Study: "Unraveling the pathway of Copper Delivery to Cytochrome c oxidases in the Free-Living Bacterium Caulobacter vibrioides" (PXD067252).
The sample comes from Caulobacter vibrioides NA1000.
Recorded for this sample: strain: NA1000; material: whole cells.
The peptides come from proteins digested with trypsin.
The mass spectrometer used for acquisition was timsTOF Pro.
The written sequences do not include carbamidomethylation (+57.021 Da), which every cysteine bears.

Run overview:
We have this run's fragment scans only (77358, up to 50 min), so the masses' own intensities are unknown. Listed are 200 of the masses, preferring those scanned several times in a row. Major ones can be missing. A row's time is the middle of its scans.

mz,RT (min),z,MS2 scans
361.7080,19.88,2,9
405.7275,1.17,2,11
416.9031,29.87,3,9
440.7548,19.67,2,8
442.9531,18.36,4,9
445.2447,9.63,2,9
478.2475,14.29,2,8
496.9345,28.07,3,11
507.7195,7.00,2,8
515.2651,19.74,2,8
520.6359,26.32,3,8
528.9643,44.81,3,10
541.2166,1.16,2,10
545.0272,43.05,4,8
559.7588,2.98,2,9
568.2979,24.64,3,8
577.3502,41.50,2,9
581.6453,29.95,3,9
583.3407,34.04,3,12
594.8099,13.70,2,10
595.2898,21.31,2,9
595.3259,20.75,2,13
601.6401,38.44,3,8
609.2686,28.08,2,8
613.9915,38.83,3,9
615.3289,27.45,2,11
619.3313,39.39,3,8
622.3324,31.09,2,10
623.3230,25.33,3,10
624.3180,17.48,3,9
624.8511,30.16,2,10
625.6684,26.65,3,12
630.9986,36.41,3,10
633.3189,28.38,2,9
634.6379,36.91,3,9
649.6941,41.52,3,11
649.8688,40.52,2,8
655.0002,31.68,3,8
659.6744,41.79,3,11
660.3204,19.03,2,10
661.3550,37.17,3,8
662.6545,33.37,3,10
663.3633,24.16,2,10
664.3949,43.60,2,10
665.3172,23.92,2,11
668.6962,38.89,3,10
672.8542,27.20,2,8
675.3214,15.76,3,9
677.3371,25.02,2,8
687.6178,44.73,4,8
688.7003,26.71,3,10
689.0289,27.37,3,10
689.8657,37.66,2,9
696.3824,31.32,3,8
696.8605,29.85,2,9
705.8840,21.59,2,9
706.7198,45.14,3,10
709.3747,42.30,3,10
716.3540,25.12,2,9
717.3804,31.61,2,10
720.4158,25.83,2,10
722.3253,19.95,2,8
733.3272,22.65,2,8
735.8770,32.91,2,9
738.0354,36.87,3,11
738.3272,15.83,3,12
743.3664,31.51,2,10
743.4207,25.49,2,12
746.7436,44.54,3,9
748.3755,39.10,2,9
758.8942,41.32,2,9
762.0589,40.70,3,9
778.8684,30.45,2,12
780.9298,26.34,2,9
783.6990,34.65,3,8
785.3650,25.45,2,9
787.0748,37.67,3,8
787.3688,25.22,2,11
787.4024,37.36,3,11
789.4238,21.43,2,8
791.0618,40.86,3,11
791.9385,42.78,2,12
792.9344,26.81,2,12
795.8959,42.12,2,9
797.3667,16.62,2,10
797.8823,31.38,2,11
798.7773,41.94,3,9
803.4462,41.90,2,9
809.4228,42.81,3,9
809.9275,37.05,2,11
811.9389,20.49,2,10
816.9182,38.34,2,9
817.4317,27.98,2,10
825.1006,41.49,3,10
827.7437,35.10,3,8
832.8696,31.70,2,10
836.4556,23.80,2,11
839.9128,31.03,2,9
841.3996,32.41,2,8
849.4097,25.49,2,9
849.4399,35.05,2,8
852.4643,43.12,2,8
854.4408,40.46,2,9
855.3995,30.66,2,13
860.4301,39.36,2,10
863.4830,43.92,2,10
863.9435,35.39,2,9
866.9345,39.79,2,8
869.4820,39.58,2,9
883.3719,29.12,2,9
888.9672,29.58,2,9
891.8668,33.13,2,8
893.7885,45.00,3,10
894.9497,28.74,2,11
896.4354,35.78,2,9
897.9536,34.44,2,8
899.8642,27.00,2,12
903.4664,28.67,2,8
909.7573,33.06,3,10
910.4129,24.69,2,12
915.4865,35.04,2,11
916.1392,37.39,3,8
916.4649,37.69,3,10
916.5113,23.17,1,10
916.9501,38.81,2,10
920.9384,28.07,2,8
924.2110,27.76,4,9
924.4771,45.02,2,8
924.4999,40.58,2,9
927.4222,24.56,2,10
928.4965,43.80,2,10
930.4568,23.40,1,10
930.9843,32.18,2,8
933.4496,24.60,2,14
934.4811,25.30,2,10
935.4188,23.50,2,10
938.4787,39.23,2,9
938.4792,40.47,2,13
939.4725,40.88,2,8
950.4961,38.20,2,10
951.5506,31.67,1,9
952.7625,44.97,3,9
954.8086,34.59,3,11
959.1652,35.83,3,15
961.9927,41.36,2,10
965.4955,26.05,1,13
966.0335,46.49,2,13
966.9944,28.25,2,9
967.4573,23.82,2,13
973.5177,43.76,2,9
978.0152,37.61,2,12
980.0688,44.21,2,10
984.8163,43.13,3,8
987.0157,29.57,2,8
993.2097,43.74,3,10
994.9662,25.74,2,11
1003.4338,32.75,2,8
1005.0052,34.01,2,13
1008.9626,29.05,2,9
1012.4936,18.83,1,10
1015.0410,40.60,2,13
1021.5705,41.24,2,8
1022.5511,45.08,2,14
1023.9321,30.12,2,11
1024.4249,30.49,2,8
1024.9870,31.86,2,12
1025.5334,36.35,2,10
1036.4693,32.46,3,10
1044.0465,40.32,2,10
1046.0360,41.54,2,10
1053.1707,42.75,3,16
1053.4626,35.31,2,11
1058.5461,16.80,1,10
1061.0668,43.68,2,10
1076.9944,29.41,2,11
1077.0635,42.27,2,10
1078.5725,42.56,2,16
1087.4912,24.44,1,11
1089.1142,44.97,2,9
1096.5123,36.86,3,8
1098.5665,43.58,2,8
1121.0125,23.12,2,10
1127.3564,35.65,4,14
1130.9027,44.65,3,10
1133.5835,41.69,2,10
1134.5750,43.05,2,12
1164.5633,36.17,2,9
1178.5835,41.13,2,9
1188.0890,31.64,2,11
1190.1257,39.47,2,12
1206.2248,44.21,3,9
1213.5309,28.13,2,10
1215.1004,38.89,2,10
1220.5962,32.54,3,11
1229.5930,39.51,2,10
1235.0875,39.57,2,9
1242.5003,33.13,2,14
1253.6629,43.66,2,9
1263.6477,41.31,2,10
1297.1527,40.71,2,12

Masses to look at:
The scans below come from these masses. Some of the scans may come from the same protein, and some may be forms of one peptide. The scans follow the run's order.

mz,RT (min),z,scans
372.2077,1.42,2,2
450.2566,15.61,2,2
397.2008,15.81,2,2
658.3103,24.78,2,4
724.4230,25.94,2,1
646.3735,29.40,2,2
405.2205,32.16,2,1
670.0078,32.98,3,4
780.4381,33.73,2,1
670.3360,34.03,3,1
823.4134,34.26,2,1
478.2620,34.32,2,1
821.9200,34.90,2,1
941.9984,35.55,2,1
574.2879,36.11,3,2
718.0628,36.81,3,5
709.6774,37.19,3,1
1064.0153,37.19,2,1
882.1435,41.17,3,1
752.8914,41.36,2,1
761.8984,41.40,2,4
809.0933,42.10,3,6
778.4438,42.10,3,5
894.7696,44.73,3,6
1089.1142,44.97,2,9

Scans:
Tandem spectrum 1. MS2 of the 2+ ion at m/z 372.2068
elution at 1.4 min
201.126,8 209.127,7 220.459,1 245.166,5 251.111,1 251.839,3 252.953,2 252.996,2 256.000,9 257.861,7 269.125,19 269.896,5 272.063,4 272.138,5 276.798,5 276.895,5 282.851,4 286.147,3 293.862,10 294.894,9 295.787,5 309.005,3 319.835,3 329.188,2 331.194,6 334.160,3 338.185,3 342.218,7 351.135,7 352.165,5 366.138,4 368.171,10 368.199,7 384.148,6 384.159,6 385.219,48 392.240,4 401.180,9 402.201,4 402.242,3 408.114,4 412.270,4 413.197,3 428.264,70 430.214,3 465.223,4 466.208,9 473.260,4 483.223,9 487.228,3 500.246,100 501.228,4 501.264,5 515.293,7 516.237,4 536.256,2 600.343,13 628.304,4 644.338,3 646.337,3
Interpreted peaks: 329.188 (y3 +GPR), 428.264 (y4 +V), 201.126 (b2 +LS)
What it could be:
1. LSDVGPR (0.85)
2. something unlisted (0.15)
From: TonB-dependent receptor (CCNA_02910, A0A0H3CBS1)

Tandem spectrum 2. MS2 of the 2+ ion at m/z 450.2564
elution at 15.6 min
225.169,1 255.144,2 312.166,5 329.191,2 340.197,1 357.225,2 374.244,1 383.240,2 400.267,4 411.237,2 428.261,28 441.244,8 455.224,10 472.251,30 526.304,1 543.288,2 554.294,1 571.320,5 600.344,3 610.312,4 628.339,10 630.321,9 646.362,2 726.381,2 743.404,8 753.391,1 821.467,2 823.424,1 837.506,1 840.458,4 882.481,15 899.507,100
Relative to scan 1, this peptide measures about 156.10 Da heavier. The peaks in common include that scan's y3 and y4. Moved by the same mass: scan 1's b2 to 357.225 (b3 here).
Interpreted peaks: 329.191 (y3 +GPR), 428.261 (y4 +V), 543.288 (y5 +D), 630.321 (y6 +S), 743.404 (y7 +L), 357.225 (b3 +RLS), 472.251 (b4 +D), 571.320 (b5 +V), 628.339 (b6 +G), 255.144 (y2-NH3), 312.166 (y3-NH3), 411.237 (y4-NH3), 726.381 (y7-NH3), 340.197 (b3-NH3), 455.224 (b4-NH3), 554.294 (b5-NH3), 600.344 (a6), 899.507 (prec)
What it could be:
1. RLSDVGPR (0.99)
From: TonB-dependent receptor (CCNA_02910, A0A0H3CBS1)

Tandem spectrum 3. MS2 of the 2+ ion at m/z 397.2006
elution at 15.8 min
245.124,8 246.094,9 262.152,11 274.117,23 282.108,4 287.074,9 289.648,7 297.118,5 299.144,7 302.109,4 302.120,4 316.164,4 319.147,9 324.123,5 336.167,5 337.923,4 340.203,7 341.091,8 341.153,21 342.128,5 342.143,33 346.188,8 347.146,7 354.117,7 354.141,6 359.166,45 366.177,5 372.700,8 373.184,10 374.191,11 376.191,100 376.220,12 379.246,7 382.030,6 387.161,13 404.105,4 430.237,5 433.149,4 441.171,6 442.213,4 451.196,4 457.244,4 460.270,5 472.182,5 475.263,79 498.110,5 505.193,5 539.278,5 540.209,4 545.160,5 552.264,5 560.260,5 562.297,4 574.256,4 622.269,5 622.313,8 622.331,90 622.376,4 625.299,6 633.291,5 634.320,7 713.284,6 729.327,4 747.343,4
Interpreted peaks: 262.152 (y2 +SR), 376.191 (y3 +N), 475.263 (y4 +V), 622.331 (y5 +F), 245.124 (y2-NH3), 359.166 (y3-NH3), 457.244 (y4-H2O), 302.109 (b3-NH3)
What it could be:
1. GNFVNSR (0.99)
From: TonB-dependent receptor (CCNA_02910, A0A0H3CBS1)

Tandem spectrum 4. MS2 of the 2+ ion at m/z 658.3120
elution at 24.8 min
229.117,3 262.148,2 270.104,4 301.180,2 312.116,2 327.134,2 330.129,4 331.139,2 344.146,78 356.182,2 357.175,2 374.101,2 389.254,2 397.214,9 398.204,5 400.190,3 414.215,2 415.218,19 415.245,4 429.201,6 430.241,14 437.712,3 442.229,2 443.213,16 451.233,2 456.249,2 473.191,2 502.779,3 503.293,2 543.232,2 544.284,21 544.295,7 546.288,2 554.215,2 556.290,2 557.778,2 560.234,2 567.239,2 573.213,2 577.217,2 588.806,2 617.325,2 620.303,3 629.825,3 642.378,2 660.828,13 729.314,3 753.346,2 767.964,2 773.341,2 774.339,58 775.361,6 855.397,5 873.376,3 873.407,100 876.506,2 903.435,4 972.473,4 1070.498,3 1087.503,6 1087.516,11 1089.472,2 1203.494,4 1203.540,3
Interpreted peaks: 262.148 (y2 +SR), 430.241 (y4 +PA), 544.284 (y5 +N), 774.339 (y7 +DD), 873.407 (y8 +V), 972.473 (y9 +V), 1087.503 (y10 +D), 229.117 (b2 +LD), 344.146 (b3 +D), 443.213 (b4 +V), 855.397 (y8-H2O), 415.218 (a4), 330.129 (internal-DDV), 429.201 (internal-DDVV)
What it could be:
1. LDDVVDDNPASR (0.99)
From: TonB-dependent receptor (CCNA_02910, A0A0H3CBS1)

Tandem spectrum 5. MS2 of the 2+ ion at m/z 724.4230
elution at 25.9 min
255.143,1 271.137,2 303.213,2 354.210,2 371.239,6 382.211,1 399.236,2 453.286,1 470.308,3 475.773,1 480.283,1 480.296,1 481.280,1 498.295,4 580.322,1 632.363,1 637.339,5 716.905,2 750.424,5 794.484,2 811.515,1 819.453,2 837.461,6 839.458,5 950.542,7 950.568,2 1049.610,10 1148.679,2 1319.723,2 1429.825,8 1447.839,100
Interpreted peaks: 303.213 (y2 +KR), 580.322 (y4 +YN), 637.339 (y5 +G), 750.424 (y6 +L), 837.461 (y7 +S), 950.542 (y8 +L), 475.773 (y8++), 1049.610 (y9 +V), 1148.679 (y10 +V), 1319.723 (y12 +GN), 399.236 (b4), 498.295 (b5 +V), 811.515 (b8 +LSL), 819.453 (y7-H2O), 382.211 (b4-NH3), 480.296 (b5-H2O), 481.280 (b5-NH3), 794.484 (b8-NH3), 371.239 (a4), 470.308 (a5), 1447.839 (prec)
What it could be:
1. KGNVVLSLGYNKR (0.99)
From: TonB-dependent receptor (CCNA_02910, A0A0H3CBS1)

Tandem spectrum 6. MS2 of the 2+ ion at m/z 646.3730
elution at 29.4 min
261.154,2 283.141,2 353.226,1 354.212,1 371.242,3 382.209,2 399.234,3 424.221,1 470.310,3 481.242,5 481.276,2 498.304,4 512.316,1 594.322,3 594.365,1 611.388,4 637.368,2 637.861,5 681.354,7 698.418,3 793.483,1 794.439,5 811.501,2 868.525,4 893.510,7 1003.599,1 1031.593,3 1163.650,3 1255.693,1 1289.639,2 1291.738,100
Relative to scan 5, the neutral mass is about 156.10 Da lighter. The peaks in common include scan 5's b4, b5 and b8. Shifted by that mass: scan 5's y4 to 424.221 (y3 here), y5 to 481.242 (y4 here), y6 to 594.322 (y5 here), y7 to 681.354 (y6 here), y8 to 794.439 (y7 here).
Interpreted peaks: 261.154 (y2 +NK), 424.221 (y3 +Y), 481.242 (y4 +G), 594.322 (y5 +L), 681.354 (y6 +S), 794.439 (y7 +L), 893.510 (y8 +V), 1163.650 (y11 +GNV), 399.234 (b4), 498.304 (b5 +V), 611.388 (b6 +L), 698.418 (b7 +S), 811.501 (b8 +L), 868.525 (b9 +G), 1031.593 (b10 +Y), 283.141 (b3-NH3), 382.209 (b4-NH3), 481.276 (b5-NH3), 594.365 (b6-NH3), 793.483 (b8-H2O), 371.242 (a4), 470.310 (a5), 1003.599 (a10), 637.368 (prec-H2O++), 637.861 (prec-NH3++), 1291.738 (prec)
What it could be:
1. KGNVVLSLGYNK (0.99)
From: TonB-dependent receptor (CCNA_02910, A0A0H3CBS1)

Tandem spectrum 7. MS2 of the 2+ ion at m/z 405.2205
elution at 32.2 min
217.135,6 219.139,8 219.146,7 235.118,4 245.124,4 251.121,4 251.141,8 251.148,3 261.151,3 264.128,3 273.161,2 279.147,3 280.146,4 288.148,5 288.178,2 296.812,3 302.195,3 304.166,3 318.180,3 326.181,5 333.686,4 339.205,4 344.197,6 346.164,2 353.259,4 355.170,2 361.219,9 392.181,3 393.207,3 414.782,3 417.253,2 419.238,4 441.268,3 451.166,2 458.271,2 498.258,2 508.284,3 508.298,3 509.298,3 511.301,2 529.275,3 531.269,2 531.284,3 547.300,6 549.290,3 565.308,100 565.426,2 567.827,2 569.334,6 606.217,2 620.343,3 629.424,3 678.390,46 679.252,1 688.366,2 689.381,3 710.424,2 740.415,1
Interpreted peaks: 361.219 (y3 +VSR), 508.284 (y4 +F), 565.308 (y5 +G), 678.390 (y6 +L), 245.124 (y2-NH3), 344.197 (y3-NH3), 547.300 (y5-H2O), 217.135 (a2), 304.166 (internal-GFV), 318.180 (internal-LGF), 417.253 (internal-LGFV)
What it could be:
1. MLGFVSR (0.98)
From: TonB-dependent receptor (CCNA_02910, A0A0H3CBS1)

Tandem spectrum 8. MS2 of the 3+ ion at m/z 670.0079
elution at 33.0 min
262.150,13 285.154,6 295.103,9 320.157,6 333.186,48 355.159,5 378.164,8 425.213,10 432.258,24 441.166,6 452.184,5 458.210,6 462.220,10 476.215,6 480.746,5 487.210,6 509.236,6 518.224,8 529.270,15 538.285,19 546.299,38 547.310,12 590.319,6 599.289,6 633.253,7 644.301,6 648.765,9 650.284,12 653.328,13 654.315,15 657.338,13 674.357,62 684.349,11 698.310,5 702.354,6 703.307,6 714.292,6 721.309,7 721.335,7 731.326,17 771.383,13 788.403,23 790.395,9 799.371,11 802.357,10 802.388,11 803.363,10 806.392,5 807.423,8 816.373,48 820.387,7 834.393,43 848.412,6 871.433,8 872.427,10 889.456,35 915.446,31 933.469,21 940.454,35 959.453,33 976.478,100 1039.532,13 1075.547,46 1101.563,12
Interpreted peaks: 262.150 (y2 +SR), 333.186 (y3 +A), 432.258 (y4 +V), 546.299 (y5 +N), 674.357 (y6 +Q), 788.403 (y7 +N), 889.456 (y8 +T), 976.478 (y9 +S), 1075.547 (y10 +V), 538.285 (y10++), 834.393 (b8), 933.469 (b9 +V), 529.270 (y5-NH3), 657.338 (y6-NH3), 771.383 (y7-NH3), 871.433 (y8-H2O), 872.427 (y8-NH3), 959.453 (y9-NH3), 425.213 (b5-H2O), 653.328 (b7-H2O), 654.315 (b7-NH3), 816.373 (b8-H2O), 915.446 (b9-H2O), 1101.563 (b11-H2O), 285.154 (internal-NVA), 378.164 (internal-DYV)
What it could be:
1. LANGSIDYVVSTNQNVASR (0.99)
From: TonB-dependent receptor (CCNA_02910, A0A0H3CBS1)

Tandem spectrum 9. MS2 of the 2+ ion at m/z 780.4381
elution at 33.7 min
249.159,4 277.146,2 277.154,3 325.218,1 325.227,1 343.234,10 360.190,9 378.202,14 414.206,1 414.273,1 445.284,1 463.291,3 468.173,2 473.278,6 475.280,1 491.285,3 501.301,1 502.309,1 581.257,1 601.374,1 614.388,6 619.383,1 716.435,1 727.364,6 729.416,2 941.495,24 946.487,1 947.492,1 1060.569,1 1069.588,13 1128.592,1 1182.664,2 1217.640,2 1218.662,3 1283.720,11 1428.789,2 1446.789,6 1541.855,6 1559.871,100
Interpreted peaks: 343.234 (y3 +PVK), 414.273 (y4 +A), 501.301 (y5 +S), 614.388 (y6 +I), 729.416 (y7 +D), 941.495 (y9 +PD), 1069.588 (y10 +K), 1182.664 (y11 +I), 1283.720 (y12 +T), 1446.789 (y13 +Y), 277.154 (b2 +LY), 378.202 (b3 +T), 491.285 (b4 +I), 619.383 (b5 +K), 716.435 (b6 +P), 946.487 (b8 +DD), 1217.640 (b11 +ISA), 414.206 (y8-NH3++), 360.190 (b3-H2O), 473.278 (b4-H2O), 601.374 (b5-H2O), 1128.592 (b10-H2O), 249.159 (a2), 463.291 (a4), 1559.871 (prec), 947.492 (b8 M+1)
What it could be:
1. LYTIKPDDISAPVK (0.99)
From: TonB-dependent receptor (CCNA_02910, A0A0H3CBS1)

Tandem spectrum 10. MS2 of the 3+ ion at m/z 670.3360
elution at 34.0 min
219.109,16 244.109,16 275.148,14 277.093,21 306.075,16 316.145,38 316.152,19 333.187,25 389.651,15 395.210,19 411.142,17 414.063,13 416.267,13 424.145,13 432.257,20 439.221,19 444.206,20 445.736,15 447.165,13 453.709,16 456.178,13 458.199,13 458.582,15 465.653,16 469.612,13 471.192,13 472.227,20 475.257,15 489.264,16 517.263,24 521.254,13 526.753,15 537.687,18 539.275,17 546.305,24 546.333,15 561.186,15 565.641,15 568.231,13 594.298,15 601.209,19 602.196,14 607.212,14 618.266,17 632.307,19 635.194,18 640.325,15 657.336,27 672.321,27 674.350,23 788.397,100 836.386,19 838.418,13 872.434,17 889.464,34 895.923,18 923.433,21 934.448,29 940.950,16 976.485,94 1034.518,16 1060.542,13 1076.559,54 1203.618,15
Against scan 8, the neutral mass is about 0.98 Da heavier. Shared peaks include that scan's y3, y4, y5, y6, y7, y8 and y9. Shifted by that mass: scan 8's b9 to 934.448.
Interpreted peaks: 333.187 (y3 +ASR), 432.257 (y4 +V), 546.305 (y5 +N), 674.350 (y6 +Q), 788.397 (y7 +N), 889.464 (y8 +T), 976.485 (y9 +S), 444.206 (b5), 672.321 (b7 +ID), 934.448 (b9 +YV), 657.336 (y6-NH3), 872.434 (y8-NH3), 539.275 (b6-H2O), 316.152 (internal-SID), 458.199 (internal-TNQN)
What it could be:
1. LAN(+0.98)GSIDYVVSTNQNVASR (0.90)
From: TonB-dependent receptor (CCNA_02910, A0A0H3CBS1)

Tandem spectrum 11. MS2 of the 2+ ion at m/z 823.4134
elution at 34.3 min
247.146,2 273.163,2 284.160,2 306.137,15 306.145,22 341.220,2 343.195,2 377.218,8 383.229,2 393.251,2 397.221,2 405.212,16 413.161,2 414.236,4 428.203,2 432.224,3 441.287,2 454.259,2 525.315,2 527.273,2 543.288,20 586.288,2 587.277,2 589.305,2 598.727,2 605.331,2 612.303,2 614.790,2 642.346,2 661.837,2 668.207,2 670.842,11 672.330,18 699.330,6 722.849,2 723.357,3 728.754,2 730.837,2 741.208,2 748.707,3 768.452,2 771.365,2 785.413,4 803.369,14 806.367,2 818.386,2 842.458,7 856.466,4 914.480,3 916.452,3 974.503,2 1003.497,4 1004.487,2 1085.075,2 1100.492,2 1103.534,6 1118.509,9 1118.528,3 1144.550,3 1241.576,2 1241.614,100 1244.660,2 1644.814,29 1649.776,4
Interpreted peaks: 543.288 (y5), 672.330 (y6 +E), 785.413 (y7 +I), 1144.550 (y12), 1241.614 (y13 +P), 670.842 (y14++ +V), 306.145 (b3 +TGF), 405.212 (b4 +V), 589.305 (b6 +PS), 974.503 (b11), 1103.534 (b12 +E), 612.303 (y13-H2O++), 661.837 (y14-H2O++), 377.218 (a4), 284.160 (internal-VPS)
What it could be:
1. TGFVPSGSGAIEPGRVD (0.99)
From: TonB-dependent receptor (CCNA_02910, A0A0H3CBS1)

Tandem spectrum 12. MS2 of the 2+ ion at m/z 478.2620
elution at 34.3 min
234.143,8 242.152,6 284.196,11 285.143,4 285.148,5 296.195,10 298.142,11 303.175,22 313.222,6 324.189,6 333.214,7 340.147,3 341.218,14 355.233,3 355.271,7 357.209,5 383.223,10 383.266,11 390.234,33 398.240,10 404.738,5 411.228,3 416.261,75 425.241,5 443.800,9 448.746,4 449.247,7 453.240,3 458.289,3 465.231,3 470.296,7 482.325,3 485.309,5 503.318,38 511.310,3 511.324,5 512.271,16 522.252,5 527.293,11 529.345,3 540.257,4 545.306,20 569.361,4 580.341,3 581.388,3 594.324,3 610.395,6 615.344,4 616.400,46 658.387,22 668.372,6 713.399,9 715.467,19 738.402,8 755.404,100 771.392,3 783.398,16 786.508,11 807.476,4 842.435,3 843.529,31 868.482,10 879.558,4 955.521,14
Interpreted peaks: 303.175 (y3 +AGR), 416.261 (y4 +L), 545.306 (y5 +E), 658.387 (y6 +L), 755.404 (y7 +D(-18.01)), 868.482 (y8 +L), 298.142 (b3 +SLD(-18.01)), 411.228 (b4 +L), 540.257 (b5 +E), 527.293 (y5-H2O), 522.252 (b5-H2O), 512.271 (a5), 955.521 (prec), 242.152 (internal-LAG), 324.189 (internal-LD(-18.01)L), 340.147 (internal-D(-18.01)LE)
What it could be:
1. SLD(-18.01)LELAGR (0.90)
From: TonB-dependent receptor (CCNA_02910, A0A0H3CBS1)

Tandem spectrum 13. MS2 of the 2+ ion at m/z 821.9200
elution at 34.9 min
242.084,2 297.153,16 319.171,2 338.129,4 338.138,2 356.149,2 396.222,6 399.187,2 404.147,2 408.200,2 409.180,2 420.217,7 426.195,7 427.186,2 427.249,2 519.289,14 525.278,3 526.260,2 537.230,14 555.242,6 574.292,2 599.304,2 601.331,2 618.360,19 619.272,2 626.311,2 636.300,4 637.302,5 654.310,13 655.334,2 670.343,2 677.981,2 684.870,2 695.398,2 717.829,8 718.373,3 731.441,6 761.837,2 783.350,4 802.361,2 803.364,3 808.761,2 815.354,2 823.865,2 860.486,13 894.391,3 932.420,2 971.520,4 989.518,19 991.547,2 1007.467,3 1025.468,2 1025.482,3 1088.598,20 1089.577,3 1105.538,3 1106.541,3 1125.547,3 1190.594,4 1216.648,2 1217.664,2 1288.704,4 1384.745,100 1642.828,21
Interpreted peaks: 319.171 (y3 +GSR), 420.217 (y4 +T), 519.289 (y5 +V), 618.360 (y6 +V), 731.441 (y7 +I), 860.486 (y8 +E), 989.518 (y9 +E), 1088.598 (y10 +V), 1216.648 (y11 +Q), 1384.745 (y13 +PA), 356.149 (b3 +EEP), 427.186 (b4 +A), 555.242 (b5 +Q), 654.310 (b6 +V), 783.350 (b7 +E), 1025.482 (b9 +EI), 601.331 (y6-NH3), 971.520 (y9-H2O), 338.138 (b3-H2O), 409.180 (b4-H2O), 537.230 (b5-H2O), 636.300 (b6-H2O), 894.391 (b8-H2O), 1007.467 (b9-H2O), 1106.541 (b10-H2O), 399.187 (a4), 626.311 (a6), 1642.828 (prec), 396.222 (internal-PAQV)
What it could be:
1. EEPAQVEEIVVTGSR (0.99)
From: TonB-dependent receptor (CCNA_02910, A0A0H3CBS1)

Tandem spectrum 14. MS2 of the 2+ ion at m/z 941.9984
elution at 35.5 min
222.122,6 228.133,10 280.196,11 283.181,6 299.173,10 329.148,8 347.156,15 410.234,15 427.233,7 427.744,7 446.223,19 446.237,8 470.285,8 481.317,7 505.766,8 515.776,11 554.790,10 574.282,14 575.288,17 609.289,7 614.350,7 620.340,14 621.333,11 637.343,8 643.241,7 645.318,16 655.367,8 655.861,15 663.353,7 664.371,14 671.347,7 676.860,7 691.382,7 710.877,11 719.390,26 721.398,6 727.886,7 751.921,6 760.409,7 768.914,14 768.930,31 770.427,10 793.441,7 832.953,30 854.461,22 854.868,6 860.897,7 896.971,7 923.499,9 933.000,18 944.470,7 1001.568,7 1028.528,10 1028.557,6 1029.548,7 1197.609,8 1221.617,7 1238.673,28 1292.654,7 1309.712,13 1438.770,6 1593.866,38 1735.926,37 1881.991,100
Interpreted peaks: 347.156 (y4), 446.223 (y5 +V), 574.282 (y6 +Q), 645.318 (y7 +A), 854.461 (b8), 1028.528 (b10 +SS), 1238.673 (b12 +PI), 1309.712 (b13 +A), 655.367 (b13++), 719.390 (b14++ +Q), 768.930 (b15++ +V), 1593.866 (b16 +G), 832.953 (b17++ +A), 1735.926 (b18 +A), 329.148 (y4-H2O), 923.499 (b9-H2O), 505.766 (b10-H2O++), 554.790 (b11-NH3++), 710.877 (b14-NH3++), 760.409 (b15-NH3++), 933.000 (prec-H2O++), 228.133 (internal-QV), 299.173 (internal-AQV)
What it could be:
1. IARPDLTSSSPIAQVGAAE (0.99)
From: TonB-dependent receptor (CCNA_02910, A0A0H3CBS1)

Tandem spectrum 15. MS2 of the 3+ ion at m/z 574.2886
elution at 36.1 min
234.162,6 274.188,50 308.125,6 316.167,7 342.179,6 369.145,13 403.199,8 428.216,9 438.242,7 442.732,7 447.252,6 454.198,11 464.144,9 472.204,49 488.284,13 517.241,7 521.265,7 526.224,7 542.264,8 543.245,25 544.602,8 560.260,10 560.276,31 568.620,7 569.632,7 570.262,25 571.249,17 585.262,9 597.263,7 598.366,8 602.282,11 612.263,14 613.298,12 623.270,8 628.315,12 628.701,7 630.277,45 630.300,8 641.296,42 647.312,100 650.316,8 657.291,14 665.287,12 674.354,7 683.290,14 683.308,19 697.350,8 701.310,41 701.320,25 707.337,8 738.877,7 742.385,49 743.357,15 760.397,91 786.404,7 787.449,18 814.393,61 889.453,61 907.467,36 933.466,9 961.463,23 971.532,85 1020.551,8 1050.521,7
Interpreted peaks: 274.188 (y2 +VR), 560.276 (y5 +NGD), 647.312 (y6 +S), 760.397 (y7 +L), 907.467 (y8 +F), 1020.551 (y9 +L), 428.216 (b5), 543.245 (b6 +D), 630.277 (b7 +S), 701.310 (b8 +A), 814.393 (b9 +L), 961.463 (b10 +F), 542.264 (y5-H2O), 742.385 (y7-H2O), 889.453 (y8-H2O), 612.263 (b7-H2O), 683.308 (b8-H2O), 602.282 (a7), 786.404 (a9), 933.466 (a10), 568.620 (prec-NH3+++), 472.204 (internal-PTSAD)
What it could be:
1. APTSADSALFLSNGDVR (0.99)
From: TonB-dependent receptor (CCNA_02910, A0A0H3CBS1)

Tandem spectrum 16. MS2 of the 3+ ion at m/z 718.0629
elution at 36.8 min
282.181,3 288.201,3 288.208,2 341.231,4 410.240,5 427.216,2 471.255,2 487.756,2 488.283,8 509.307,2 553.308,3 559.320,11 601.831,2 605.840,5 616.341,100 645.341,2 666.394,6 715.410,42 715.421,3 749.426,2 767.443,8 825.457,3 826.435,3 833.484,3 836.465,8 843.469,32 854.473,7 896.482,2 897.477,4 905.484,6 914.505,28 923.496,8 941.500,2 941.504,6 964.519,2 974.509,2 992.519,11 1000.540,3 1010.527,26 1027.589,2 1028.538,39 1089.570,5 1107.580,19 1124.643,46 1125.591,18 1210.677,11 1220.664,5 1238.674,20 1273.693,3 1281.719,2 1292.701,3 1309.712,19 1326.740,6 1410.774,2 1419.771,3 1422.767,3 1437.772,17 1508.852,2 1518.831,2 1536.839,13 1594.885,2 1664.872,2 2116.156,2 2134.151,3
Compared with scan 14, this peptide measures about 269.18 Da heavier. Shared peaks include scan 14's b8, b10, b12 and b13. Moved by the same mass: that scan's y4 to 616.341 (y6 here), y5 to 715.410 (y7 here), y6 to 843.469 (y8 here), y7 to 914.505 (y9 here).
Interpreted peaks: 288.201 (y2 +LR), 488.283 (y4 +AE), 559.320 (y5 +A), 616.341 (y6 +G), 715.410 (y7 +V), 843.469 (y8 +Q), 914.505 (y9 +A), 1027.589 (y10 +I), 1124.643 (y11 +P), 341.231 (b3 +IAR), 553.308 (b5 +PD), 666.394 (b6 +L), 767.443 (b7 +T), 854.473 (b8 +S), 941.504 (b9 +S), 471.255 (b9++), 1028.538 (b10 +S), 1125.591 (b11 +P), 1238.674 (b12 +I), 1309.712 (b13 +A), 1437.772 (b14 +Q), 1536.839 (b15 +V), 825.457 (y8-H2O), 826.435 (y8-NH3), 897.477 (y9-NH3), 749.426 (b7-H2O), 836.465 (b8-H2O), 923.496 (b9-H2O), 1010.527 (b10-H2O), 1107.580 (b11-H2O), 1220.664 (b12-H2O), 1419.771 (b14-H2O), 1518.831 (b15-H2O), 1000.540 (a10), 1210.677 (a12), 1281.719 (a13), 1508.852 (a15), 282.181 (internal-PIA), 410.240 (internal-PIAQ), 427.216 (internal-PDLT), 509.307 (internal-PIAQV)
What it could be:
1. IARPDLTSSSPIAQVGAAELR (0.99)
From: TonB-dependent receptor (CCNA_02910, A0A0H3CBS1)

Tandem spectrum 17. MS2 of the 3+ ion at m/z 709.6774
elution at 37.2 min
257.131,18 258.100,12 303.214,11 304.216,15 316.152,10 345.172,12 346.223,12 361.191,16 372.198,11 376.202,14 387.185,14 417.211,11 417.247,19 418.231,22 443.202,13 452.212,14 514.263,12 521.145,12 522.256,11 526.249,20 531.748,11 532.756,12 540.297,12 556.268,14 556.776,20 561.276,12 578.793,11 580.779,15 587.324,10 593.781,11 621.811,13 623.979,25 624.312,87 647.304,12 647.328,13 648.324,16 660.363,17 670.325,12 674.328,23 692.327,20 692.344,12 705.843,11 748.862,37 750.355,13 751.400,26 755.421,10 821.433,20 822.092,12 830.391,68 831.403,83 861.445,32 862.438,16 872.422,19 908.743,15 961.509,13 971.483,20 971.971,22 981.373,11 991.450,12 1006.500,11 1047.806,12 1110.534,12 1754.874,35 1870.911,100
Interpreted peaks: 303.214 (y2 +RK), 821.433 (y7), 1110.534 (y10 +TMG), 748.862 (y14++), 830.391 (y15++ +Y), 623.979 (y17+++ +PI)
What it could be:
1. GEAPIYSADLTMGANFADRK (0.90)
From: TonB-dependent receptor (CCNA_02910, A0A0H3CBS1)

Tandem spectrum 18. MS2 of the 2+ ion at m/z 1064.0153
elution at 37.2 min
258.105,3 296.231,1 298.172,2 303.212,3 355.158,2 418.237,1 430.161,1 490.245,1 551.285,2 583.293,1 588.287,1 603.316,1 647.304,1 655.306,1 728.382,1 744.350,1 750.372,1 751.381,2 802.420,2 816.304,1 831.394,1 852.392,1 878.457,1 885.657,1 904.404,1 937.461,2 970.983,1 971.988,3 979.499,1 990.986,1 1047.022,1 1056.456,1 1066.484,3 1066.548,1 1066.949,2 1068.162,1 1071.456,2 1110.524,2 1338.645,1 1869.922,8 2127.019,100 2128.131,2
Interpreted peaks: 303.212 (y2 +RK), 418.237 (y3 +D), 878.457 (y8), 1110.524 (y10 +TM), 1338.645 (y12 +DL), 1869.922 (y17), 970.983 (y18++ +A), 258.105 (b3 +GEA), 355.158 (b4 +P), 904.404 (b9), 603.316 (y11-H2O++), 2127.019 (prec)
What it could be:
1. GEAPIYSADLTMGANFADRK (0.90)
From: TonB-dependent receptor (CCNA_02910, A0A0H3CBS1)

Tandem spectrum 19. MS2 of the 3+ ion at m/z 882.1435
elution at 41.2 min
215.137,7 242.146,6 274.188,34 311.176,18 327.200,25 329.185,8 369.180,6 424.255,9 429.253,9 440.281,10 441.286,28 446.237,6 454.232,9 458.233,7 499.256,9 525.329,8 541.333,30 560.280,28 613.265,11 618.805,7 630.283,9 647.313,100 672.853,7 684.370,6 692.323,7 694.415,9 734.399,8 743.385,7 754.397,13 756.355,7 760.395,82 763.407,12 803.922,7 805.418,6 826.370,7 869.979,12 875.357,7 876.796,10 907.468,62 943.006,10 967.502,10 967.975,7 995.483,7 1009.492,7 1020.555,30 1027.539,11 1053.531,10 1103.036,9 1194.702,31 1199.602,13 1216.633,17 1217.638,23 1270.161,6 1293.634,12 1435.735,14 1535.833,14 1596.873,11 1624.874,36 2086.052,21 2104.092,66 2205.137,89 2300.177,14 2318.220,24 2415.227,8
Compared with scan 15, the neutral mass is about 923.56 Da heavier. The peaks in common include that scan's y2, y5, y6, y7, y8 and y9. Moved by the same mass: that scan's b8 to 1624.874 (b17 here).
Interpreted peaks: 274.188 (y2 +VR), 446.237 (y4 +GD), 560.280 (y5 +N), 647.313 (y6 +S), 760.395 (y7 +L), 907.468 (y8 +F), 454.232 (y8++), 1020.555 (y9 +L), 1293.634 (y12 +DSA), 967.502 (y19++), 2104.092 (y21 +GL), 2205.137 (y22 +T), 2318.220 (y23 +L), 1216.633 (y24++ +N), 327.200 (b3 +VIN), 440.281 (b4 +L), 541.333 (b5 +T), 1624.874 (b17), 943.006 (b19++ +LF), 630.283 (y6-NH3), 2086.052 (y21-H2O), 2300.177 (y23-H2O), 2415.227 (y24-NH3), 694.415 (b7-NH3), 1535.833 (b16-H2O), 803.922 (b17-H2O++), 1596.873 (a17), 215.137 (internal-LT), 329.185 (internal-NLT)
What it could be:
1. VINLTGLGRAPTSADSALFLSNGDVR (0.99)
From: TonB-dependent receptor (CCNA_02910, A0A0H3CBS1)

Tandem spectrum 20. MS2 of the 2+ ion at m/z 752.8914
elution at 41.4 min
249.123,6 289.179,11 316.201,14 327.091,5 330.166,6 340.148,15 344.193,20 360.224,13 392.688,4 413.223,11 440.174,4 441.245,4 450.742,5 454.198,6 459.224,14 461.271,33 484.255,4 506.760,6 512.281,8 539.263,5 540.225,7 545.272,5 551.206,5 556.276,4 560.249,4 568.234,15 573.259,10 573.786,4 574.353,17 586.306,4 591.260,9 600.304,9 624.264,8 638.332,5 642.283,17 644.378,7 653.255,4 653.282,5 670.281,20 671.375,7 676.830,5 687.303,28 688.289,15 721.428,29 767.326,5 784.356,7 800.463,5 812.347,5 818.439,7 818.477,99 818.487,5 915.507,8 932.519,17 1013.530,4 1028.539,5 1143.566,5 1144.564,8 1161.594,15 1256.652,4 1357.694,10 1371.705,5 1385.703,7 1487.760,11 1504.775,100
Interpreted peaks: 360.224 (y4), 461.271 (y5 +T), 574.353 (y6 +L), 721.428 (y7 +F), 818.477 (y8 +P), 932.519 (y9 +N), 1143.566 (y11 +D(-18.01)N), 1256.652 (y12 +L), 1357.694 (y13 +T), 249.123 (b2 +FT), 459.224 (b4 +LD(-18.01)), 573.259 (b5 +N), 687.303 (b6 +N), 784.356 (b7 +P), 800.463 (y8-H2O), 915.507 (y9-NH3), 1028.539 (y10-H2O), 344.193 (b3-H2O), 670.281 (b6-NH3), 767.326 (b7-NH3), 545.272 (a5), 1504.775 (prec)
What it could be:
1. FTLD(-18.01)NNPFLTAAAK (0.55)
2. FT(-18.01)LDNNPFLTAAAK (0.20)
3. something unlisted (0.25)
These differ only in where the modification sits.
From: TonB-dependent receptor (CCNA_02910, A0A0H3CBS1), if the peptide is right

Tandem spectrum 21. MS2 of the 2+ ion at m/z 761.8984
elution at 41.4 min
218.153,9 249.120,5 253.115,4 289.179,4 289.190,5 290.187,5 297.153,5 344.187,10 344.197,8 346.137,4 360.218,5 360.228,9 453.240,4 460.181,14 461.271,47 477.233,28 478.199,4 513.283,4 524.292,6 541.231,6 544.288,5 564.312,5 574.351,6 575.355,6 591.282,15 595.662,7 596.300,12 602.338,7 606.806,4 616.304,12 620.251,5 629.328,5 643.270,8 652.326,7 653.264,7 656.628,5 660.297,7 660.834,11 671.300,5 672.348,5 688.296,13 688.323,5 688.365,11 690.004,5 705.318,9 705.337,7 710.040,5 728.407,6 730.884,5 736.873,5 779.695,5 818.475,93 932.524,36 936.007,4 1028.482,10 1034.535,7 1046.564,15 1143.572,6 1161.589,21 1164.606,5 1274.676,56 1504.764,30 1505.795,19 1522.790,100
Interpreted peaks: 218.153 (y2 +AK), 289.190 (y3 +A), 360.228 (y4 +A), 461.271 (y5 +T), 574.351 (y6 +L), 818.475 (y8 +PF), 932.524 (y9 +N), 1046.564 (y10 +N), 1161.589 (y11 +D), 1274.676 (y12 +L), 688.365 (y13++ +T), 249.120 (b2 +FT), 477.233 (b4 +LD), 591.282 (b5 +N), 705.318 (b6 +N), 1143.572 (y11-H2O), 629.328 (y12-NH3++), 344.197 (b3-H2O), 688.296 (b6-NH3), 1522.790 (prec)
What it could be:
1. FTLDNNPFLTAAAK (0.99)
From: TonB-dependent receptor (CCNA_02910, A0A0H3CBS1)

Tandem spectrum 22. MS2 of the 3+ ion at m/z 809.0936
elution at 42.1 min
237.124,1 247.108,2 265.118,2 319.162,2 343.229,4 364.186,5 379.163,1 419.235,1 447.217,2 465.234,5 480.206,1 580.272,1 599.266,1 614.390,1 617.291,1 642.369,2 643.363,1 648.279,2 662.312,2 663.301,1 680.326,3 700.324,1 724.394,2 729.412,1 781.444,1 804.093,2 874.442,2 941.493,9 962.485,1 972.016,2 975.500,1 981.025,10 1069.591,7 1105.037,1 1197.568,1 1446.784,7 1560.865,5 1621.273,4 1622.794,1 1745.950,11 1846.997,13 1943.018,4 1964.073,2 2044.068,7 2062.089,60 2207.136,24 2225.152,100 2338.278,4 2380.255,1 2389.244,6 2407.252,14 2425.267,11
Compared with scan 9, the neutral mass is about 865.40 Da heavier. Shared peaks include scan 9's y6, y7, y9, y10 and y13.
Interpreted peaks: 614.390 (y6), 729.412 (y7 +D), 941.493 (y9 +PD), 1069.591 (y10 +K), 642.369 (y12++ +TI), 1446.784 (y13 +Y), 1745.950 (y15 +WL), 1846.997 (y16 +T), 981.025 (y17++ +N), 2062.089 (y18 +T), 2225.152 (y19 +Y), 364.186 (b3 +SLY), 465.234 (b4 +T), 680.326 (b6 +NT), 1943.018 (y17-H2O), 972.016 (y17-H2O++), 2044.068 (y18-H2O), 2207.136 (y19-H2O), 662.312 (b6-H2O), 663.301 (b6-NH3), 2425.267 (prec), 237.124 (internal-YT-CO), 247.108 (internal-YT-H2O), 265.118 (internal-YT), 379.163 (internal-YTN), 480.206 (internal-YTNT), 599.266 (internal-PDDISA)
What it could be:
1. SLYTNTWLYTIKPDDISAPVK (0.99)
From: TonB-dependent receptor (CCNA_02910, A0A0H3CBS1)

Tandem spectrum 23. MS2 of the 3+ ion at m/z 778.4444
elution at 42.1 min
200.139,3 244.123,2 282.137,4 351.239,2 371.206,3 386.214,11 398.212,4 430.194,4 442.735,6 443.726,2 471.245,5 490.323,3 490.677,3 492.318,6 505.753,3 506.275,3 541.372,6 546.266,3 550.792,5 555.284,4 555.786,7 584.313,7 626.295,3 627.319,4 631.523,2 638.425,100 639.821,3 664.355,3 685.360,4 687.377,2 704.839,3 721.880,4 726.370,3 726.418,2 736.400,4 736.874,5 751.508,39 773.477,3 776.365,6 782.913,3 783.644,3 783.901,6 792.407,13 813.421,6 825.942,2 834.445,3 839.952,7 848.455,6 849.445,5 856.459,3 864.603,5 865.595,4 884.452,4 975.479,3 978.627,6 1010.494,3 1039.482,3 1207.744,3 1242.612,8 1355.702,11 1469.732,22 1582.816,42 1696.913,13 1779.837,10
Interpreted peaks: 541.372 (y5), 638.425 (y6 +P), 751.508 (y7 +I), 864.603 (y8 +L), 978.627 (y9 +N), 386.214 (b3 +RQT), 584.313 (b5 +PT), 685.360 (b6 +T), 813.421 (b7 +Q), 884.452 (b8 +A), 442.735 (b8++), 471.245 (b9++ +G), 1242.612 (b12 +SVD), 1355.702 (b13 +L), 1469.732 (b14 +N), 1582.816 (b15 +L), 848.455 (b16++ +I), 398.212 (b7-H2O++), 1010.494 (b10-H2O), 505.753 (b10-H2O++), 555.284 (b11-H2O++), 555.786 (b11-NH3++), 726.370 (b14-H2O++), 782.913 (b15-H2O++), 839.952 (b16-NH3++), 856.459 (a8), 492.318 (internal-PPALI)
What it could be:
1. RQTPTTQAGSVDLNLIPPALIK (0.99)
From: TonB-dependent receptor (CCNA_02910, A0A0H3CBS1)

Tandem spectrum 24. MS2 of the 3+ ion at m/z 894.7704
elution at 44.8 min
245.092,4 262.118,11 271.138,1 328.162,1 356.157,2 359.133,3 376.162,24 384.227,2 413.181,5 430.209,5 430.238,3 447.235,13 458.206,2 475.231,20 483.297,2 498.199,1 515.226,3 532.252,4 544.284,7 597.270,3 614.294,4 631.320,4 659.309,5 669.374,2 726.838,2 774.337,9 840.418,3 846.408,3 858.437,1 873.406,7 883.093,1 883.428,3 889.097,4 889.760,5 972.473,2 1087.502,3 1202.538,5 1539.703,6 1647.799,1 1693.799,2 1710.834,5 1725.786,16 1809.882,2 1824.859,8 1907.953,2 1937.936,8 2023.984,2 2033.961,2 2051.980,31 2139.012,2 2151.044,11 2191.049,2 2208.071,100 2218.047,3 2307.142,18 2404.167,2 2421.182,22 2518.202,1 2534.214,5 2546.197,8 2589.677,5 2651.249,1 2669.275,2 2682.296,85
Relative to scan 4, this peptide measures about 1366.68 Da heavier. The peaks in common include that scan's y4, y5, y7, y8, y9 and y10. Moved by the same mass: scan 4's b3 to 1710.834 (b15 here), b4 to 1809.882 (b16 here).
Interpreted peaks: 430.238 (y4), 544.284 (y5 +N), 659.309 (y6 +D), 774.337 (y7 +D), 873.406 (y8 +V), 972.473 (y9 +V), 1087.502 (y10 +D), 1202.538 (y11 +D), 726.838 (y13++ +HL), 1539.703 (y14 +S), 1725.786 (y15 +W), 1824.859 (y16 +V), 1937.936 (y17 +L), 2051.980 (y18 +N), 2151.044 (y19 +V), 2208.071 (y20 +G), 2307.142 (y21 +V), 262.118 (b2 +FN), 376.162 (b3 +N), 475.231 (b4 +V), 532.252 (b5 +G), 631.320 (b6 +V), 1710.834 (b15), 1809.882 (b16 +V), 2023.984 (b18 +VD), 2139.012 (b19 +D), 2033.961 (y18-H2O), 2191.049 (y20-NH3), 2518.202 (y23-NH3), 245.092 (b2-NH3), 359.133 (b3-NH3), 458.206 (b4-NH3), 515.226 (b5-NH3), 614.294 (b6-NH3), 1693.799 (b15-NH3), 447.235 (a4), 889.097 (prec-NH3+++), 2682.296 (prec), 271.138 (internal-NVG), 328.162 (internal-NNV), 384.227 (internal-GVNL)
What it could be:
1. FNNVGVNLVWSHLDDVVDDNPASR (0.99)
From: TonB-dependent receptor (CCNA_02910, A0A0H3CBS1)

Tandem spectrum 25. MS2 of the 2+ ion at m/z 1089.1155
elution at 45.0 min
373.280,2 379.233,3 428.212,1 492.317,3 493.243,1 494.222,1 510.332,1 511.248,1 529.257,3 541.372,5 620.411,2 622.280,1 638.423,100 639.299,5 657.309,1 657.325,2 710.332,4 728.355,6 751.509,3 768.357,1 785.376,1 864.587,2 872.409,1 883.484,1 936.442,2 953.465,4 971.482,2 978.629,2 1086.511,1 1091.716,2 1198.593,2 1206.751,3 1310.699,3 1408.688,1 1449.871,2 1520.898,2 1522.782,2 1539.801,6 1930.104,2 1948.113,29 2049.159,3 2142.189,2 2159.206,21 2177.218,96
Relative to scan 23, this peptide measures about 156.09 Da lighter. Shared peaks include that scan's y5, y6, y7, y8 and y9. Moved by the same mass: that scan's b5 to 428.212 (b4 here), b6 to 529.257 (b5 here), b7 to 657.325 (b6 here), b8 to 728.355 (b7 here), b12 to 1086.511 (b11 here).
Interpreted peaks: 373.280 (y3 +LIK), 541.372 (y5 +PA), 638.423 (y6 +P), 751.509 (y7 +I), 864.587 (y8 +L), 978.629 (y9 +N), 1091.716 (y10 +L), 1206.751 (y11 +D), 1449.871 (y14 +GSV), 1520.898 (y15 +A), 1948.113 (y19), 2049.159 (y20 +T), 428.212 (b4), 529.257 (b5 +T), 657.325 (b6 +Q), 728.355 (b7 +A), 785.376 (b8 +G), 872.409 (b9 +S), 971.482 (b10 +V), 1086.511 (b11 +D), 1539.801 (b15), 1930.104 (y19-H2O), 511.248 (b5-H2O), 639.299 (b6-H2O), 768.357 (b8-NH3), 953.465 (b10-H2O), 1408.688 (b14-H2O), 1522.782 (b15-NH3), 2177.218 (prec), 379.233 (internal-IPPA), 492.317 (internal-PPALI)
What it could be:
1. QTPTTQAGSVDLNLIPPALIK (0.99)
From: TonB-dependent receptor (CCNA_02910, A0A0H3CBS1)

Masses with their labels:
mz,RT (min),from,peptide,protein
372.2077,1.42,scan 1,LSDVGPR,TonB-dependent receptor (A0A0H3CBS1)
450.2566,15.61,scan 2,RLSDVGPR,TonB-dependent receptor (A0A0H3CBS1)
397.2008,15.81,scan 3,GNFVNSR,TonB-dependent receptor (A0A0H3CBS1)
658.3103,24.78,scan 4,LDDVVDDNPASR,TonB-dependent receptor (A0A0H3CBS1)
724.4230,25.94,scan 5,KGNVVLSLGYNKR,TonB-dependent receptor (A0A0H3CBS1)
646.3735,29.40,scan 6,KGNVVLSLGYNK,TonB-dependent receptor (A0A0H3CBS1)
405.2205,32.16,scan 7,MLGFVSR,TonB-dependent receptor (A0A0H3CBS1)
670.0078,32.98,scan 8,LANGSIDYVVSTNQNVASR,TonB-dependent receptor (A0A0H3CBS1)
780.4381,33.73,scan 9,LYTIKPDDISAPVK,TonB-dependent receptor (A0A0H3CBS1)
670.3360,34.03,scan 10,LAN(+0.98)GSIDYVVSTNQNVASR,TonB-dependent receptor (A0A0H3CBS1)
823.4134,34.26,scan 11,TGFVPSGSGAIEPGRVD,TonB-dependent receptor (A0A0H3CBS1)
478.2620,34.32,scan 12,SLD(-18.01)LELAGR,TonB-dependent receptor (A0A0H3CBS1)
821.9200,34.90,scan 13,EEPAQVEEIVVTGSR,TonB-dependent receptor (A0A0H3CBS1)
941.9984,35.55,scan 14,IARPDLTSSSPIAQVGAAE,TonB-dependent receptor (A0A0H3CBS1)
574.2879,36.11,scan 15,APTSADSALFLSNGDVR,TonB-dependent receptor (A0A0H3CBS1)
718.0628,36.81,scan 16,IARPDLTSSSPIAQVGAAELR,TonB-dependent receptor (A0A0H3CBS1)
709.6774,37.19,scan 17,GEAPIYSADLTMGANFADRK,TonB-dependent receptor (A0A0H3CBS1)
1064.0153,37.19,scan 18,GEAPIYSADLTMGANFADRK,TonB-dependent receptor (A0A0H3CBS1)
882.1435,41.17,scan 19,VINLTGLGRAPTSADSALFLSNGDVR,TonB-dependent receptor (A0A0H3CBS1)
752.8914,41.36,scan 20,FTLD(-18.01)NNPFLTAAAK (uncertain),"TonB-dependent receptor (A0A0H3CBS1), if the peptide is right"
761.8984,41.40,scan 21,FTLDNNPFLTAAAK,TonB-dependent receptor (A0A0H3CBS1)
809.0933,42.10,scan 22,SLYTNTWLYTIKPDDISAPVK,TonB-dependent receptor (A0A0H3CBS1)
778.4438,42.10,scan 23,RQTPTTQAGSVDLNLIPPALIK,TonB-dependent receptor (A0A0H3CBS1)
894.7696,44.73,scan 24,FNNVGVNLVWSHLDDVVDDNPASR,TonB-dependent receptor (A0A0H3CBS1)
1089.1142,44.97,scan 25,QTPTTQAGSVDLNLIPPALIK,TonB-dependent receptor (A0A0H3CBS1)

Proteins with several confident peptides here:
- Scans 1, 2, 3, 4, 5, 6, 7, 8, 9, 10, 11, 12, 13, 14, 15, 16, 17, 18, 19, 21, 22, 23, 24 and 25: 22 peptides of TonB-dependent receptor (CCNA_02910, A0A0H3CBS1). These scans cover residues 1-7, 33-68, 121-142, 187-218, 241-257, 264-289, 333-339, 356-369, 415-422, 606-614, 787-805, 835-855 and 885-908 of its 979 residues. Scan 20 may belong here too.